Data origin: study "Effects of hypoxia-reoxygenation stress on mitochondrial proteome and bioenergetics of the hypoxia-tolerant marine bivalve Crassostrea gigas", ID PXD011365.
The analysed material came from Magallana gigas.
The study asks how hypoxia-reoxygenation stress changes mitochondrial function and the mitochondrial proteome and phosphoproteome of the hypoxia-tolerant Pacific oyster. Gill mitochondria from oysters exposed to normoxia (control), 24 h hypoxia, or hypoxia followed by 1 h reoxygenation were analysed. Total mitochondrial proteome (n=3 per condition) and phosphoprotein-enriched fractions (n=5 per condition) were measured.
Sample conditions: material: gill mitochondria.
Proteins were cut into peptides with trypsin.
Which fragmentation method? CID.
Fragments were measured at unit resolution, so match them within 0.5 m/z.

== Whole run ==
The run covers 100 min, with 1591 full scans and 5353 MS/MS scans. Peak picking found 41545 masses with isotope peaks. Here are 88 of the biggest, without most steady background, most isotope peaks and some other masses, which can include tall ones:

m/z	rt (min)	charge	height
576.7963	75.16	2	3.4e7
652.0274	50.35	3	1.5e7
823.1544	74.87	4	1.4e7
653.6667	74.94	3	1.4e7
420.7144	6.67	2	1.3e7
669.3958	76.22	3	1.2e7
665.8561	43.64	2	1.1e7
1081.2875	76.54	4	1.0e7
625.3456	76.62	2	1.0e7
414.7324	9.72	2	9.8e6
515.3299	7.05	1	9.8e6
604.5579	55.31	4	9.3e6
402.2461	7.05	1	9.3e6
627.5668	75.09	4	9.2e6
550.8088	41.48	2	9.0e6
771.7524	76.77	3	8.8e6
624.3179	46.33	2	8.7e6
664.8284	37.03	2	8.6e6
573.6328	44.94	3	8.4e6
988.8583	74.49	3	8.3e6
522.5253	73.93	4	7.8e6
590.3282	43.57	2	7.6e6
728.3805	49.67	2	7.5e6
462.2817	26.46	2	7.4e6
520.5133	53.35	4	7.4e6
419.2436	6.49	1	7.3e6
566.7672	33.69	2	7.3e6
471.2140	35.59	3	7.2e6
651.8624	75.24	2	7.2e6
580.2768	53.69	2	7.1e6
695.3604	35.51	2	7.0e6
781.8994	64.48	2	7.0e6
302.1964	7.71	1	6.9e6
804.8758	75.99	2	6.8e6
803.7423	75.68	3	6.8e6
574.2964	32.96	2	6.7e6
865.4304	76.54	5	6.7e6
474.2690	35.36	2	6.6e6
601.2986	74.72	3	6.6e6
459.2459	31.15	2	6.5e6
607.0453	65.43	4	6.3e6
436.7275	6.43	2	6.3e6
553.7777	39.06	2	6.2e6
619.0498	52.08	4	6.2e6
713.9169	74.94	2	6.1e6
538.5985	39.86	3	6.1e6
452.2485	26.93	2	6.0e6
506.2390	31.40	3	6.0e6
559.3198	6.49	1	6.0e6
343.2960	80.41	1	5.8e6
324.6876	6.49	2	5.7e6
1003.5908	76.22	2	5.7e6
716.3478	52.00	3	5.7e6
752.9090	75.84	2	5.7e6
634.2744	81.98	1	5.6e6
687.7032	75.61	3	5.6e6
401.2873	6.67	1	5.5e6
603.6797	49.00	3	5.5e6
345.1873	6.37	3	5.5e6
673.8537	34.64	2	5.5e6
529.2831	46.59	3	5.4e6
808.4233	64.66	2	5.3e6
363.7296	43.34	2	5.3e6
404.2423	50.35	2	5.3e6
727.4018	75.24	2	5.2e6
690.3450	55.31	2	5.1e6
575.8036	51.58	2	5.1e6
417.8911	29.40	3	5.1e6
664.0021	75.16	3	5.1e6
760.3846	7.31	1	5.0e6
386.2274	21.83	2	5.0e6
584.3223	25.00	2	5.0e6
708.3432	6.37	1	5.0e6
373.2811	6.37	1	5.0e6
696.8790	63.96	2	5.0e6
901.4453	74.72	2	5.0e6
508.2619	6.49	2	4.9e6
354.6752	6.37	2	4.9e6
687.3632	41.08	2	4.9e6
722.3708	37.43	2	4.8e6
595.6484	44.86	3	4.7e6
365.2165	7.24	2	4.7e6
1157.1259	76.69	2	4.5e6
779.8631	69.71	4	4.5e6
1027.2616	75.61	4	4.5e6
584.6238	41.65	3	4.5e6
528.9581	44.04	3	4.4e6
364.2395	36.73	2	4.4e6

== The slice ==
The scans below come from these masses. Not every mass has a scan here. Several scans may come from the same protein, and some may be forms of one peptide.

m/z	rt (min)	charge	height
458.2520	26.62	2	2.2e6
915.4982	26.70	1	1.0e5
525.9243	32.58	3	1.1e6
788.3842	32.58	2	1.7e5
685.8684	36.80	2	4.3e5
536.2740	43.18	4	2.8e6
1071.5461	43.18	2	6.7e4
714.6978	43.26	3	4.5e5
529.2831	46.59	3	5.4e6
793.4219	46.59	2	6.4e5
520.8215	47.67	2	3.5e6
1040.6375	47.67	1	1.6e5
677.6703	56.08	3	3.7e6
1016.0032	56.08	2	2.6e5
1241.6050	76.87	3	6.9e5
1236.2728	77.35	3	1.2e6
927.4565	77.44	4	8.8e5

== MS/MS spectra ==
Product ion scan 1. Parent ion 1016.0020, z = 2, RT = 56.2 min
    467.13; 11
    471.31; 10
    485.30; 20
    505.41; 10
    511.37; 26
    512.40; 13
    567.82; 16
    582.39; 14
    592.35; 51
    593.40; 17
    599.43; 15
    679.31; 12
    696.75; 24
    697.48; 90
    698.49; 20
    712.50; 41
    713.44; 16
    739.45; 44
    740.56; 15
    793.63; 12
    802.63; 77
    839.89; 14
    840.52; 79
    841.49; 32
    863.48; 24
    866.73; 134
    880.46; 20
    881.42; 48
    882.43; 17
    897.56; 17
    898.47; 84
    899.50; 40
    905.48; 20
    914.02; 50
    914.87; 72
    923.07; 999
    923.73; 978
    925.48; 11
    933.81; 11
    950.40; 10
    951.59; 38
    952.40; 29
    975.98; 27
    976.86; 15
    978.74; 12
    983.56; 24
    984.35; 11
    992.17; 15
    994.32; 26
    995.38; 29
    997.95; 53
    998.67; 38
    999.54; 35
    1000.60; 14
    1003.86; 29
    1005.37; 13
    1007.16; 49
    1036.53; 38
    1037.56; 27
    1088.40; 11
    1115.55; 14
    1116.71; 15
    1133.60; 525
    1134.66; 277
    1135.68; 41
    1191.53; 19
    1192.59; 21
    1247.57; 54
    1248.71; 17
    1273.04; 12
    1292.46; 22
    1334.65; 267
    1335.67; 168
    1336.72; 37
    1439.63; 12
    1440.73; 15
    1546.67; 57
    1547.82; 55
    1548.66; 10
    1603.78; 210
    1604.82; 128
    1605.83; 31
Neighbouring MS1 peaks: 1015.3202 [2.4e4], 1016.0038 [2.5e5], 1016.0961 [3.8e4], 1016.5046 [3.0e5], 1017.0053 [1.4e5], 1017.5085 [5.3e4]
Assignment: ADLKGPDSNPPVTFSWSGR
Confidence in the match: 99%
From: Calponin-homology (CH) domain-containing protein (A0A8W8IQJ7, Magallana gigas)
Annotated peaks: [(485.30, "b(5)"), (592.35, "y(5)"), (593.40, "y(5) isotope"), (697.48, "b(7)"), (698.49, "b(7) isotope"), (739.45, "y(6)"), (740.56, "y(6) isotope"), (802.63, "y(15)++"), (840.52, "y(7)"), (841.49, "y(7) isotope"), (866.73, "y(16)++"), (880.46, "b(9)-H2O"), (881.42, "b(9)-NH3"), (882.43, "b(9)-NH3 isotope"), (898.47, "b(9)"), (899.50, "b(9) isotope"), (914.02, "y(17)-H2O++"), (923.07, "y(17)++"), (995.38, "b(10)"), (1007.16, "parent-H2O++"), (1036.53, "y(9)"), (1037.56, "y(9) isotope"), (1133.60, "y(10)"), (1134.66, "y(10) isotope"), (1247.57, "y(11)"), (1248.71, "y(11) isotope"), (1334.65, "y(12)"), (1335.67, "y(12) isotope"), (1546.67, "y(14)"), (1547.82, "y(14) isotope"), (1603.78, "y(15)"), (1604.82, "y(15) isotope")]

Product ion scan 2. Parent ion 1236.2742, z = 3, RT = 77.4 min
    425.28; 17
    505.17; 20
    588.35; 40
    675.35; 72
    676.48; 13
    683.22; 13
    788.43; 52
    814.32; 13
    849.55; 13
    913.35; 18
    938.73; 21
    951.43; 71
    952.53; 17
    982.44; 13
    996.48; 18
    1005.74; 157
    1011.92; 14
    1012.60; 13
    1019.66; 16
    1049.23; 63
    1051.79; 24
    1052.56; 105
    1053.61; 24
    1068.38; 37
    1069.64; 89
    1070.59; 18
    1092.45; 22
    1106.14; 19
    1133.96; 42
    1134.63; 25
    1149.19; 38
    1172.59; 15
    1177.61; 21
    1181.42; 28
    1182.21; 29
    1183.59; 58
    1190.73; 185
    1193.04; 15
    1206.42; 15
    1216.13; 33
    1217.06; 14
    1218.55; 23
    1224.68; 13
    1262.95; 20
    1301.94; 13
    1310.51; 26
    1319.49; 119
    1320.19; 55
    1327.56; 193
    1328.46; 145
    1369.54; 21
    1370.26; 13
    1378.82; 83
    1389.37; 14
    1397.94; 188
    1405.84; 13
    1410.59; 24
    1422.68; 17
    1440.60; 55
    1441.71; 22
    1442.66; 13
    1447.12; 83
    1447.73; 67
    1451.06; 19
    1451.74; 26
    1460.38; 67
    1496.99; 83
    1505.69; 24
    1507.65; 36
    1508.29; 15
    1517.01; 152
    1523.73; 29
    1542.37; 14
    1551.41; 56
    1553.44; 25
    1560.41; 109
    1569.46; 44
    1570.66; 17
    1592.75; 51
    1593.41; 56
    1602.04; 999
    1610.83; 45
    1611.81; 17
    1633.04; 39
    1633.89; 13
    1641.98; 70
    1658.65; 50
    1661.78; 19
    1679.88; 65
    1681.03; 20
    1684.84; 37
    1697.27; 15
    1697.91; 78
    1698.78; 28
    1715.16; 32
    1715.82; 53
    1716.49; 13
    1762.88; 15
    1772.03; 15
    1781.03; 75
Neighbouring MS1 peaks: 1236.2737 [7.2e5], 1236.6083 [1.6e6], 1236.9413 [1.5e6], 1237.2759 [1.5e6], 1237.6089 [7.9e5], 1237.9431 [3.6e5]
Assignment: EFDIPLVVRPEDLSSPDLDELSGMTYLSYFMK
Confidence in the match: 99%
From: Calponin-homology (CH) domain-containing protein (A0A8W8IQJ7, Magallana gigas)
Annotated peaks: [(505.17, "b(4)"), (588.35, "y(4)"), (675.35, "y(5)"), (676.48, "y(5) isotope"), (788.43, "y(6)"), (951.43, "y(7)"), (952.53, "y(7) isotope"), (1005.74, "y(17)++"), (1049.23, "y(18)++"), (1052.56, "y(8)"), (1053.61, "y(8) isotope"), (1069.64, "b(9)"), (1070.59, "b(9) isotope"), (1092.45, "y(19)++"), (1149.19, "y(20)++"), (1183.59, "y(9)"), (1190.73, "b(21)++"), (1319.49, "y(23)++ or b(24)-H2O++"), (1327.56, "y(11)"), (1378.82, "b(25)++"), (1397.94, "y(24)++"), (1440.60, "y(12)"), (1441.71, "y(12) isotope"), (1447.12, "y(25)++"), (1460.38, "b(26)++"), (1496.99, "y(26)++"), (1517.01, "b(27)++"), (1523.73, "b(13)"), (1553.44, "y(27)++"), (1560.41, "b(28)++"), (1602.04, "y(28)++"), (1610.83, "b(14)"), (1611.81, "b(14) isotope"), (1641.98, "b(29)++"), (1679.88, "b(15)-H2O"), (1681.03, "b(15)-H2O isotope"), (1684.84, "y(14)"), (1697.91, "b(15)"), (1698.78, "b(15) isotope")]

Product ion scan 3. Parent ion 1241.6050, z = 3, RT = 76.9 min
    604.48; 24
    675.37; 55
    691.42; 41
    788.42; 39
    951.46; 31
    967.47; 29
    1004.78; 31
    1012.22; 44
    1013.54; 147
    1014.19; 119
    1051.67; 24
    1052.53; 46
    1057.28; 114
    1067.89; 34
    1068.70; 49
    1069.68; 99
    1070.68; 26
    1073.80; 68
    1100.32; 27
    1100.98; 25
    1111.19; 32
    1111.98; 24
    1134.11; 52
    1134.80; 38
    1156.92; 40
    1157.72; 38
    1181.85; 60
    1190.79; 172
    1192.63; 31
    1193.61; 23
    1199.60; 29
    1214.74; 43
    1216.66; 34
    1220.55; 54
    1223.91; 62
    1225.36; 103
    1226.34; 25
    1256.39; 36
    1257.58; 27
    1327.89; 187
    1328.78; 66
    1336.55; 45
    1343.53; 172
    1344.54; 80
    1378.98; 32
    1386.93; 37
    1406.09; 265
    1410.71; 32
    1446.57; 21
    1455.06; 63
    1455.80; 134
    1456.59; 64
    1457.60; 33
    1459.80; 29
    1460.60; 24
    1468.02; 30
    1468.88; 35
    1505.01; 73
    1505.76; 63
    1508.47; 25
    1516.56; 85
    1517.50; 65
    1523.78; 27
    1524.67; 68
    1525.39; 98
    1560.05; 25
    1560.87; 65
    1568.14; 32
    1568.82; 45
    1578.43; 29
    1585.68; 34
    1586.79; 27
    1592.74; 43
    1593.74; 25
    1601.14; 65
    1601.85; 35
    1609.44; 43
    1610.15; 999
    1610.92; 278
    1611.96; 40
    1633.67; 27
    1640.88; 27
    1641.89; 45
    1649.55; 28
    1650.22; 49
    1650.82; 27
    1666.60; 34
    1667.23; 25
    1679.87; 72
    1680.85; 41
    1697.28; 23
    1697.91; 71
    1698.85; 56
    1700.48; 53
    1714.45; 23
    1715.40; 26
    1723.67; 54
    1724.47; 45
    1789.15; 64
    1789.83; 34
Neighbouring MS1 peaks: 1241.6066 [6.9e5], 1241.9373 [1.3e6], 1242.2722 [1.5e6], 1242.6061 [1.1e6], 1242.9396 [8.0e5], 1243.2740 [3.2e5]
Relative to scan 2, the neutral mass is about 15.99 Da heavier. The peaks in common include that scan's b(13), b(15), b(21)++, y(5), y(6), y(7) and y(8). Moved by the same mass, divided by the ion's charge: scan 2's y(9) to 1199.60, y(11) to 1343.53, y(17)++ to 1013.54, y(18)++ to 1057.28, y(24)++ to 1406.09.
Assignment: EFDIPLVVRPEDLSSPDLDELSGM[Oxidation]TYLSYFMK
Confidence in the match: 80%
Could also be: EFDIPLVVRPEDLSSPDLDELSGMTYLSYFM[Oxidation]K (20%)
From: Calponin-homology (CH) domain-containing protein (A0A8W8IQJ7, Magallana gigas)
Annotated peaks (best match): [(675.37, "y(5)"), (788.42, "y(6)"), (951.46, "y(7)"), (1013.54, "y(17)++"), (1051.67, "b(9)-H2O"), (1052.53, "y(8)"), (1057.28, "y(18)++"), (1069.68, "b(9) or b(19)++"), (1134.11, "b(20)++"), (1190.79, "b(21)++"), (1199.60, "y(9)"), (1225.36, "b(22)-H2O++"), (1327.89, "y(23)++ or b(24)-NH3++"), (1343.53, "y(11)"), (1344.54, "y(11) isotope"), (1406.09, "y(24)++"), (1410.71, "b(12)"), (1523.78, "b(13)"), (1585.68, "y(13)"), (1586.79, "y(13) isotope"), (1610.15, "y(28)++"), (1679.87, "b(15)-H2O"), (1697.91, "b(15)"), (1698.85, "b(15) isotope")]

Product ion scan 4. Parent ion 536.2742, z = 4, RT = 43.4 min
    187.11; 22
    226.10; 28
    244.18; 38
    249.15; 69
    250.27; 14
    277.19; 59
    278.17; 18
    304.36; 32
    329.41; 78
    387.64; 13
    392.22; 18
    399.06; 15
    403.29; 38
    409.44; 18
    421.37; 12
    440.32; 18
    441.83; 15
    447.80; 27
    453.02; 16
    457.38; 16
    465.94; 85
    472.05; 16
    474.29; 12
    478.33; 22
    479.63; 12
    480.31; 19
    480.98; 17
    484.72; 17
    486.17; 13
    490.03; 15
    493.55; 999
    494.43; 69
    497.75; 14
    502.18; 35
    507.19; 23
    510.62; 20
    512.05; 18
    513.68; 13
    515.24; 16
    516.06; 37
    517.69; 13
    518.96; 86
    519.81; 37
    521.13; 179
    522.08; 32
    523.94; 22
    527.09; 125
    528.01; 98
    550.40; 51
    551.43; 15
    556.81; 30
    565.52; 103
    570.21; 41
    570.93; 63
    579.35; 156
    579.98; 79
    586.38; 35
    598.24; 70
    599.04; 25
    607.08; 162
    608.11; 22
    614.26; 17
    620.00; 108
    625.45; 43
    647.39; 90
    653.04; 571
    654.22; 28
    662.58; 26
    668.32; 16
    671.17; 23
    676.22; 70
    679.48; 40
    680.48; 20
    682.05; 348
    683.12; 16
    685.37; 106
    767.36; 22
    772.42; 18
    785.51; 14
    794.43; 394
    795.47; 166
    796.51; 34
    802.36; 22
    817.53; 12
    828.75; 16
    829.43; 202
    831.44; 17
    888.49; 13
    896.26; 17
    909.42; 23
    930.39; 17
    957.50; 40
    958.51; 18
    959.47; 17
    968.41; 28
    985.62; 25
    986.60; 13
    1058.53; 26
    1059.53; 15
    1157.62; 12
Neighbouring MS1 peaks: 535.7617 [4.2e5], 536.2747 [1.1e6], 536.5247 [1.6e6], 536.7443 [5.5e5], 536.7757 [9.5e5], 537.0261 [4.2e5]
Assignment: VSVTHDYQQVPAYITHQR
Confidence in the match: 99%
From: Calponin-homology (CH) domain-containing protein (A0A8W8IQJ7, Magallana gigas)
Annotated peaks: [(187.11, "b(2)"), (465.94, "b(8)++"), (493.55, "y(8)++"), (521.13, "b(9)-H2O++ or b(9)-NH3++"), (579.35, "b(10)++"), (607.08, "y(10)++"), (620.00, "y(15)+++"), (653.04, "y(16)+++"), (682.05, "y(17)+++"), (802.36, "b(7)"), (985.62, "y(8)"), (986.60, "y(8) isotope"), (1058.53, "b(9)"), (1059.53, "b(9) isotope")]

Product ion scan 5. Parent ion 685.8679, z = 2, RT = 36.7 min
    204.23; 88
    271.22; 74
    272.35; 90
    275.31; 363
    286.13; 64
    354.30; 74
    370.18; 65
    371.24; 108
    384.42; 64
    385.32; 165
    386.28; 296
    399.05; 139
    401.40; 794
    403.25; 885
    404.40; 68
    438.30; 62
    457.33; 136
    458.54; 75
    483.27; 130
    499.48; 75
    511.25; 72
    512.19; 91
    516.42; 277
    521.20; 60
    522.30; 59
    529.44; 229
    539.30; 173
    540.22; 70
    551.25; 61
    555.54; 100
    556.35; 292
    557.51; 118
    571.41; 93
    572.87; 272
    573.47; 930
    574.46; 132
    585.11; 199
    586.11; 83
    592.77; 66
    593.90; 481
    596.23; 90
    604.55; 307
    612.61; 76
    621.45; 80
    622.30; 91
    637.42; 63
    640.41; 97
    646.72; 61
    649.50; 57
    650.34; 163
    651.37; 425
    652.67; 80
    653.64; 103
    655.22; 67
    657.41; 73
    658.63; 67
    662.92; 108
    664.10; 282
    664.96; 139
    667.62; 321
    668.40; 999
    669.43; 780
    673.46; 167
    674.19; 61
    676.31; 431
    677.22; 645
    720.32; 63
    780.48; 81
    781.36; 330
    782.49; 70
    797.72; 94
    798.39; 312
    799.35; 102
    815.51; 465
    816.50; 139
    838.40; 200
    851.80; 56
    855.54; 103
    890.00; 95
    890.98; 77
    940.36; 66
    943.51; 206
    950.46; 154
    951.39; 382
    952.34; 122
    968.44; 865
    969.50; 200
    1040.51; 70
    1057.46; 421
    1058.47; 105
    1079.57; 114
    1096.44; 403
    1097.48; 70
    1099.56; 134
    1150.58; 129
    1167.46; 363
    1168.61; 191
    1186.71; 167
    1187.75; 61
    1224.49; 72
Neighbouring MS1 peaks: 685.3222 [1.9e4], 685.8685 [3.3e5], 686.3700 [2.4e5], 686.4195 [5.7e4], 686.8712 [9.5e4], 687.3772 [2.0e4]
Assignment: AIENQELGIQAGK
Confidence in the match: 99%
From: Calponin-homology (CH) domain-containing protein (A0A8W8IQJ7, Magallana gigas)
Annotated peaks: [(204.23, "y(2)"), (275.31, "y(3)"), (286.13, "a(3)"), (385.32, "y(4)-H2O"), (386.28, "y(4)-NH3"), (403.25, "y(4)"), (404.40, "y(4) isotope"), (516.42, "y(5)"), (529.44, "y(10)++"), (539.30, "b(5)-NH3"), (540.22, "b(5)-NH3 isotope"), (556.35, "b(5)"), (557.51, "b(5) isotope"), (573.47, "y(6)"), (574.46, "y(6) isotope"), (593.90, "y(11)++"), (650.34, "y(12)++"), (657.41, "a(6)"), (677.22, "parent-H2O++"), (780.48, "b(7)-H2O"), (798.39, "b(7)"), (799.35, "b(7) isotope"), (815.51, "y(8)"), (816.50, "y(8) isotope"), (838.40, "b(8)-NH3"), (855.54, "b(8)"), (943.51, "y(9)"), (950.46, "b(9)-H2O"), (968.44, "b(9)"), (969.50, "b(9) isotope"), (1040.51, "y(10)-NH3"), (1057.46, "y(10)"), (1058.47, "y(10) isotope"), (1079.57, "b(10)-NH3"), (1096.44, "b(10)"), (1097.48, "b(10) isotope"), (1150.58, "b(11)-NH3"), (1167.46, "b(11)"), (1168.61, "b(11) isotope"), (1186.71, "y(11)"), (1187.75, "y(11) isotope"), (1224.49, "b(12)")]

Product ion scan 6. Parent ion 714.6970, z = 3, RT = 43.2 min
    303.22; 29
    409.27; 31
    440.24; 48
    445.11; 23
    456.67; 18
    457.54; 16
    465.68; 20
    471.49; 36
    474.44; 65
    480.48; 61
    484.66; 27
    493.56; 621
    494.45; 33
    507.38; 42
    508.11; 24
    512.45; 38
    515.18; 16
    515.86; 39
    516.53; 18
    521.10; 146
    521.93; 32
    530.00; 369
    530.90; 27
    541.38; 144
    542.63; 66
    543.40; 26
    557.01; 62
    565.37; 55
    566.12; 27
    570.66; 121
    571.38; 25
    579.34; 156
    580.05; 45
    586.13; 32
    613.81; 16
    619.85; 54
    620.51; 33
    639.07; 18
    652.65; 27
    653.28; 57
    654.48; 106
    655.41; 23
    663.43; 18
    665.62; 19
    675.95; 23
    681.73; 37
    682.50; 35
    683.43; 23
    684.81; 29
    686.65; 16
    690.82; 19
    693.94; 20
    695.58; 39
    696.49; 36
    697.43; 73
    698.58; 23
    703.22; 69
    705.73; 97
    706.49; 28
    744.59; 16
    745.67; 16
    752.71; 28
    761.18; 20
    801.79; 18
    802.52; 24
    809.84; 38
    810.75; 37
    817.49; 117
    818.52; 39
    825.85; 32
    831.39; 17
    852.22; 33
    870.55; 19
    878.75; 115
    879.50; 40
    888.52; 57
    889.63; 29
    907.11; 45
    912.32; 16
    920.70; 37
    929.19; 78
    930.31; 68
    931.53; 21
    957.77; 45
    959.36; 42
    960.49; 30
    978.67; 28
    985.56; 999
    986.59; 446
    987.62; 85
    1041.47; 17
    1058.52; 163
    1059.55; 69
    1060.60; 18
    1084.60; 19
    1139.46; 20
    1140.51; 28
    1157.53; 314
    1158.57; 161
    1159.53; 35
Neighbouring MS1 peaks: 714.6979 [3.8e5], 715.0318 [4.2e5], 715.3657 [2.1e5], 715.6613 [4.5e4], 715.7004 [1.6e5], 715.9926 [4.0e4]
The same neutral mass as scan 4, in a different charge state and at about the same time. The peaks in common include that scan's b(7), b(9), b(10)++, y(8) and y(8)++.
Assignment: VSVTHDYQQVPAYITHQR
Confidence in the match: 99%
From: Calponin-homology (CH) domain-containing protein (A0A8W8IQJ7, Magallana gigas)
Annotated peaks: [(303.22, "y(2)"), (440.24, "y(3)"), (493.56, "y(8)++"), (530.00, "b(9)++"), (541.38, "y(4)"), (570.66, "b(10)-H2O++ or b(10)-NH3++"), (579.34, "b(10)++"), (654.48, "y(5)"), (655.41, "y(5) isotope"), (802.52, "b(7)"), (817.49, "y(6)"), (818.52, "y(6) isotope"), (878.75, "y(14)++"), (888.52, "y(7)"), (889.63, "y(7) isotope"), (985.56, "y(8)"), (986.59, "y(8) isotope"), (1058.52, "b(9)"), (1059.55, "b(9) isotope"), (1157.53, "b(10)"), (1158.57, "b(10) isotope")]

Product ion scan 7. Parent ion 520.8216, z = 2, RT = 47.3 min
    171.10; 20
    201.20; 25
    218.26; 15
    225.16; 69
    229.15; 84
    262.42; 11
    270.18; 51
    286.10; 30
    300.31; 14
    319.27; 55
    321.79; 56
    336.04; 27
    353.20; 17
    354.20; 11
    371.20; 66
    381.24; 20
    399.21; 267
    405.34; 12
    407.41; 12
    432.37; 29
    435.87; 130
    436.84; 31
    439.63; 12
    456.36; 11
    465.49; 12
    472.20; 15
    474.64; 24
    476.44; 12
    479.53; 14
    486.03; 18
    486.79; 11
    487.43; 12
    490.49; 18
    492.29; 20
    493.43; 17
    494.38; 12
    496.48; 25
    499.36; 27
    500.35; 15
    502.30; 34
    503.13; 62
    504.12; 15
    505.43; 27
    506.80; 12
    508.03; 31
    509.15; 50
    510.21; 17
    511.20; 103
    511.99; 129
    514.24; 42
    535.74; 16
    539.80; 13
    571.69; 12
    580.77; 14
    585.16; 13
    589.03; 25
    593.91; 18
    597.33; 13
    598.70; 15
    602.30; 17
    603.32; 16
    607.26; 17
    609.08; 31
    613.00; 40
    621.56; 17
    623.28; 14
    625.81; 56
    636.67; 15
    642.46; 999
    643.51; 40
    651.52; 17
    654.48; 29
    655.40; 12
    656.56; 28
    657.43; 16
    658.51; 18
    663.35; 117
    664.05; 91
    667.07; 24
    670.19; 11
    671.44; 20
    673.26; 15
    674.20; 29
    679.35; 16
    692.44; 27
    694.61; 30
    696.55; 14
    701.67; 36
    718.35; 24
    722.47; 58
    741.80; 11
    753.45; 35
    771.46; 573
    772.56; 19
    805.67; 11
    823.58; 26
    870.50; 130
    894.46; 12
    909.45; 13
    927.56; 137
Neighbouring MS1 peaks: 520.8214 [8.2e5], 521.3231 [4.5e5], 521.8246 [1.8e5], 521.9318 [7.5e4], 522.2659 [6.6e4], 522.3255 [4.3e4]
Assignment: LGVEPILTAK
Confidence in the match: 99%
From: Calponin-homology (CH) domain-containing protein (A0A8W8IQJ7, Magallana gigas)
Annotated peaks: [(171.10, "b(2)"), (201.20, "y(2)-NH3"), (270.18, "b(3)"), (319.27, "y(3)"), (321.79, "y(6)++"), (371.20, "a(4)"), (381.24, "b(4)-H2O"), (399.21, "b(4)"), (432.37, "y(4)"), (435.87, "y(8)++"), (511.99, "parent-H2O++"), (642.46, "y(6)"), (643.51, "y(6) isotope"), (722.47, "b(7)"), (753.45, "y(7)-H2O"), (771.46, "y(7)"), (772.56, "y(7) isotope"), (823.58, "b(8)"), (870.50, "y(8)"), (927.56, "y(9)")]

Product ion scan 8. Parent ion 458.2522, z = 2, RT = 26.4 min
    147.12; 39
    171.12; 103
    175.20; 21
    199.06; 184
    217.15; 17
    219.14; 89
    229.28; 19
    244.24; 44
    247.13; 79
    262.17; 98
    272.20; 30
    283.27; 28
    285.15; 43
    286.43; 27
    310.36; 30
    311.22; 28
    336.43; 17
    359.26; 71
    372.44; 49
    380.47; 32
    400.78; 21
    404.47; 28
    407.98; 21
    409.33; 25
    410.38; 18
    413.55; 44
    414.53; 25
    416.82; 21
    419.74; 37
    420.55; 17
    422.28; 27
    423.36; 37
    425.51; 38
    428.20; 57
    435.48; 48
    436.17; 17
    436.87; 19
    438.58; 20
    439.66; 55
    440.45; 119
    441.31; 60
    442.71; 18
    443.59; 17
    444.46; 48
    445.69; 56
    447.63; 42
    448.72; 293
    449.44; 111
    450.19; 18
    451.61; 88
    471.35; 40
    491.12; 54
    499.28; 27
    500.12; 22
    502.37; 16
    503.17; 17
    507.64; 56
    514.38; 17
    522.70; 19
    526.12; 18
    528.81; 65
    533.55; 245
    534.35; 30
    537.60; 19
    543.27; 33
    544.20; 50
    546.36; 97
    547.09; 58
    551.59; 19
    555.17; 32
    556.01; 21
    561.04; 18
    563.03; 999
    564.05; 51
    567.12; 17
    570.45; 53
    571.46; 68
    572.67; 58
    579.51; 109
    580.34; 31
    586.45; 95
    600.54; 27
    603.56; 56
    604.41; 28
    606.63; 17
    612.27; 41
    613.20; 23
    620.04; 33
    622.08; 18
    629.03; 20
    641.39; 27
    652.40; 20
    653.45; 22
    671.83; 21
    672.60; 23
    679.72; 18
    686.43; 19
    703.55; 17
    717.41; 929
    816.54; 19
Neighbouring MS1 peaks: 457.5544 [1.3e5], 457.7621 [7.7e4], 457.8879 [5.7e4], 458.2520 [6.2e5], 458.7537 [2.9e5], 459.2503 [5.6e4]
Assignment: VVMDVQPK
Confidence in the match: 99%
From: Calponin-homology (CH) domain-containing protein (A0A8W8IQJ7, Magallana gigas)
Annotated peaks: [(147.12, "y(1)"), (171.12, "a(2)"), (199.06, "b(2)"), (244.24, "y(2)"), (372.44, "y(3)"), (449.44, "parent-H2O++"), (471.35, "y(4)"), (586.45, "y(5)"), (717.41, "y(6)")]

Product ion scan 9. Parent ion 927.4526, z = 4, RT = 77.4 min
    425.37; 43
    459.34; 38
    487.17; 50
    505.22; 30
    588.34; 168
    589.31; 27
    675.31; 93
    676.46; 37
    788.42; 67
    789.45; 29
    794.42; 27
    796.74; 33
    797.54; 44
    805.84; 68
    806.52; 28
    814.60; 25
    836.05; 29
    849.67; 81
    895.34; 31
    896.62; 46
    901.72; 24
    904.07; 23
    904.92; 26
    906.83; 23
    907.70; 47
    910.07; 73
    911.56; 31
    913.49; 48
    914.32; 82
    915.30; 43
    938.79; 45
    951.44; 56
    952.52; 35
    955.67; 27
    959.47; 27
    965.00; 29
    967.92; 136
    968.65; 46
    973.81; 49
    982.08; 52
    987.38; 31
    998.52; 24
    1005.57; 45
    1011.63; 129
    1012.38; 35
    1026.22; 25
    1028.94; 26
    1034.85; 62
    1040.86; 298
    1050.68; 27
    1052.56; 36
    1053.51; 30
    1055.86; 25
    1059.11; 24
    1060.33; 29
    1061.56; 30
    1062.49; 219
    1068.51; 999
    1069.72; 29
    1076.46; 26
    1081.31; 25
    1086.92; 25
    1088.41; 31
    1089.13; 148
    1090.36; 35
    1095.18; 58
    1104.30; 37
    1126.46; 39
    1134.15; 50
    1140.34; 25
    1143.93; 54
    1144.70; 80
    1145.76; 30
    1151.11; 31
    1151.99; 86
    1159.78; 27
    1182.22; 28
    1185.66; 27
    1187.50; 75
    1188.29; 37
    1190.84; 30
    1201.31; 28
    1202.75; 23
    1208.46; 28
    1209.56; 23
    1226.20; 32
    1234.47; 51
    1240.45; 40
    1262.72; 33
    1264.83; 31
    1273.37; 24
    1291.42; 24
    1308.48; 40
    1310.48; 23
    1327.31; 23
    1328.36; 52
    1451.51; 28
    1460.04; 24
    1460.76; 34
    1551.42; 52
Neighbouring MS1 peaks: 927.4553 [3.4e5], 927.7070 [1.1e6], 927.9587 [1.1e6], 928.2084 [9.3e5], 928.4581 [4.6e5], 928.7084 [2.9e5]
The same neutral mass as scan 2, at another charge and at about the same time. Recurring here: scan 2's b(4), y(4), y(5), y(6) and y(7).
Assignment: EFDIPLVVRPEDLSSPDLDELSGMTYLSYFMK
Confidence in the match: 99%
From: Calponin-homology (CH) domain-containing protein (A0A8W8IQJ7, Magallana gigas)
Annotated peaks: [(425.37, "y(3)"), (505.22, "b(4)"), (588.34, "y(4)"), (589.31, "y(4) isotope"), (675.31, "y(5)"), (676.46, "y(5) isotope"), (788.42, "y(6)"), (789.45, "y(6) isotope"), (849.67, "b(15)++"), (913.49, "b(8)"), (951.44, "y(7)"), (952.52, "y(7) isotope"), (1068.51, "y(28)+++"), (1144.70, "y(30)+++")]

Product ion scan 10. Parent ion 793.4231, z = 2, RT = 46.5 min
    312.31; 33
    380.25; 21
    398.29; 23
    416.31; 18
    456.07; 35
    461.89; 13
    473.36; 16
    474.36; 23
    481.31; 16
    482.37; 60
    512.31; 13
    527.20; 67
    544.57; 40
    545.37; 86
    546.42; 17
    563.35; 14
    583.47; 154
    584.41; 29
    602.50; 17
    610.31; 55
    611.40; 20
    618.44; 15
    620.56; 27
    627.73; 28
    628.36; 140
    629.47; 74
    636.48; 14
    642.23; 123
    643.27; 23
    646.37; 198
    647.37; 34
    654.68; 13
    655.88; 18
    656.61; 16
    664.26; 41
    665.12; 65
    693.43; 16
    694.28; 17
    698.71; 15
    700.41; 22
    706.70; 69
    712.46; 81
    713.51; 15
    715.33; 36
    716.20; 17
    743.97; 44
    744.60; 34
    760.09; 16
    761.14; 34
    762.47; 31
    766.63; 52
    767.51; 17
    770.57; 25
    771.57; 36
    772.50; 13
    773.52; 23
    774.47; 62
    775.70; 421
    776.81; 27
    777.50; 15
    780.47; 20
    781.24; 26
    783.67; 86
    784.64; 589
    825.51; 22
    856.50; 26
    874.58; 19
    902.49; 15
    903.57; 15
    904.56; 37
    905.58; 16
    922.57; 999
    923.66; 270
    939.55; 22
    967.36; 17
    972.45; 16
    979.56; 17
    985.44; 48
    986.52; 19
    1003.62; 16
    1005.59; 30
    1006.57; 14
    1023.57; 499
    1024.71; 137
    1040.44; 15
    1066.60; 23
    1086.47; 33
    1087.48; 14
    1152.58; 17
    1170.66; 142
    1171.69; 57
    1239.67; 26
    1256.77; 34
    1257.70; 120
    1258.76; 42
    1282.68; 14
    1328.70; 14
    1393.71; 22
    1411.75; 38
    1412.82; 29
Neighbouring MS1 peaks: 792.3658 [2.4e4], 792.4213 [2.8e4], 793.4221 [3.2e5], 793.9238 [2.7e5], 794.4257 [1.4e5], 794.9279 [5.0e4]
Assignment: VGTASFTPLETGIHR
Confidence in the match: 99%
From: Calponin-homology (CH) domain-containing protein (A0A8W8IQJ7, Magallana gigas)
Annotated peaks: [(312.31, "y(2)"), (398.29, "b(5)-H2O"), (482.37, "y(4)"), (545.37, "b(6)-H2O"), (546.42, "b(6)-H2O isotope"), (583.47, "y(5)"), (584.41, "y(5) isotope"), (646.37, "b(7)-H2O"), (647.37, "b(7)-H2O isotope"), (664.26, "b(7)"), (712.46, "y(6)"), (713.51, "y(6) isotope"), (743.97, "y(14)++"), (784.64, "parent-H2O++"), (825.51, "y(7)"), (856.50, "b(9)-H2O"), (904.56, "y(8)-H2O"), (922.57, "y(8)"), (923.66, "y(8) isotope"), (1005.59, "y(9)-H2O"), (1023.57, "y(9)"), (1024.71, "y(9) isotope"), (1170.66, "y(10)"), (1171.69, "y(10) isotope"), (1239.67, "y(11)-H2O"), (1256.77, "b(13)-H2O"), (1257.70, "y(11)"), (1258.76, "y(11) isotope"), (1393.71, "b(14)-H2O")]

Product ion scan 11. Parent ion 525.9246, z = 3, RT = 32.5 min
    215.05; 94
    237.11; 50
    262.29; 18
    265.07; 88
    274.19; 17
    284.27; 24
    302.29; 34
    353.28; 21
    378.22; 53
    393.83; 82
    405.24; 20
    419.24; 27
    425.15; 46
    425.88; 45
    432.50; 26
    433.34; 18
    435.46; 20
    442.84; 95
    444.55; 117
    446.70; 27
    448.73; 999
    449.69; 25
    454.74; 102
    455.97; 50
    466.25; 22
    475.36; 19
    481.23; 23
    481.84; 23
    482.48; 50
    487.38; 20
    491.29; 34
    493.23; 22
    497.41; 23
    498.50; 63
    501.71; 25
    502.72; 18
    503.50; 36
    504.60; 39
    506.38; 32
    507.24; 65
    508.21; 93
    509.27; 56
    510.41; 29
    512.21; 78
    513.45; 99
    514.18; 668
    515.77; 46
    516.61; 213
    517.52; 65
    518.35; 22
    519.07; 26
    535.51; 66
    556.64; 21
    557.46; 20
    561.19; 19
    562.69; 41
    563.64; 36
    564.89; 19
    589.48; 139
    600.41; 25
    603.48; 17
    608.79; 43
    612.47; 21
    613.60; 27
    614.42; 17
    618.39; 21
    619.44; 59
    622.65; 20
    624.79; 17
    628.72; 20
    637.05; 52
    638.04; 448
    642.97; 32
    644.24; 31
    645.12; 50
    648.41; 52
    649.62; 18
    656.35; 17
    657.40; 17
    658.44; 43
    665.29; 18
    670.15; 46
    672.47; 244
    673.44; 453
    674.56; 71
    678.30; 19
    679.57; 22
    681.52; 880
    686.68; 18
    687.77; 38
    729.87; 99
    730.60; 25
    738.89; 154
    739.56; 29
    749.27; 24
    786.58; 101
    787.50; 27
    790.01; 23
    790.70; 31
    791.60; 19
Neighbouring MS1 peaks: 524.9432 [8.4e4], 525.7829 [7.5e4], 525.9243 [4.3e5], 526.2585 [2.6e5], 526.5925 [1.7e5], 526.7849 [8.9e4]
Assignment: VDSPGYHATLNM[Oxidation]VR
Confidence in the match: 99%
From: Calponin-homology (CH) domain-containing protein (A0A8W8IQJ7, Magallana gigas)
Annotated peaks: [(215.05, "b(2)"), (454.74, "y(12)+++"), (589.48, "y(10)++"), (638.04, "y(11)++"), (648.41, "y(5)"), (672.47, "y(12)-H2O++"), (681.52, "y(12)++"), (729.87, "y(13)-H2O++"), (738.89, "y(13)++")]

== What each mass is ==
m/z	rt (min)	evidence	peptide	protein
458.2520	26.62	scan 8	VVMDVQPK	Calponin-homology (CH) domain-containing protein (A0A8W8IQJ7)
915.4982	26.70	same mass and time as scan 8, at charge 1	VVMDVQPK	Calponin-homology (CH) domain-containing protein (A0A8W8IQJ7)
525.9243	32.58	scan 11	VDSPGYHATLNM[Oxidation]VR	Calponin-homology (CH) domain-containing protein (A0A8W8IQJ7)
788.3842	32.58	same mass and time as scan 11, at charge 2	VDSPGYHATLNM[Oxidation]VR	Calponin-homology (CH) domain-containing protein (A0A8W8IQJ7)
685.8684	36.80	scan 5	AIENQELGIQAGK	Calponin-homology (CH) domain-containing protein (A0A8W8IQJ7)
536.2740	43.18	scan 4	VSVTHDYQQVPAYITHQR	Calponin-homology (CH) domain-containing protein (A0A8W8IQJ7)
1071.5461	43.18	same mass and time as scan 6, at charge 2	VSVTHDYQQVPAYITHQR	Calponin-homology (CH) domain-containing protein (A0A8W8IQJ7)
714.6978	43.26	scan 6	VSVTHDYQQVPAYITHQR	Calponin-homology (CH) domain-containing protein (A0A8W8IQJ7)
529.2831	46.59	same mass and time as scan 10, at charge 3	VGTASFTPLETGIHR	Calponin-homology (CH) domain-containing protein (A0A8W8IQJ7)
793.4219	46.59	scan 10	VGTASFTPLETGIHR	Calponin-homology (CH) domain-containing protein (A0A8W8IQJ7)
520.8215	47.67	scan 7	LGVEPILTAK	Calponin-homology (CH) domain-containing protein (A0A8W8IQJ7)
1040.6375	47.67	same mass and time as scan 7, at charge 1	LGVEPILTAK	Calponin-homology (CH) domain-containing protein (A0A8W8IQJ7)
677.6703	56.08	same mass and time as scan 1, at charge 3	ADLKGPDSNPPVTFSWSGR	Calponin-homology (CH) domain-containing protein (A0A8W8IQJ7)
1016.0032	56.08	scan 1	ADLKGPDSNPPVTFSWSGR	Calponin-homology (CH) domain-containing protein (A0A8W8IQJ7)
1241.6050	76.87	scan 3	EFDIPLVVRPEDLSSPDLDELSGM[Oxidation]TYLSYFMK (site uncertain)	Calponin-homology (CH) domain-containing protein (A0A8W8IQJ7)
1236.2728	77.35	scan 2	EFDIPLVVRPEDLSSPDLDELSGMTYLSYFMK	Calponin-homology (CH) domain-containing protein (A0A8W8IQJ7)
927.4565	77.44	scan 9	EFDIPLVVRPEDLSSPDLDELSGMTYLSYFMK	Calponin-homology (CH) domain-containing protein (A0A8W8IQJ7)

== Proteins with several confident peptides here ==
- Scans 1, 2, 3, 4, 5, 6, 7, 8, 9, 10 and 11: 8 peptides of Calponin-homology (CH) domain-containing protein (A0A8W8IQJ7, Magallana gigas). These scans cover residues 210-255, 297-309, 311-320, 352-359, 385-418 and 563-580 of its 1542 residues.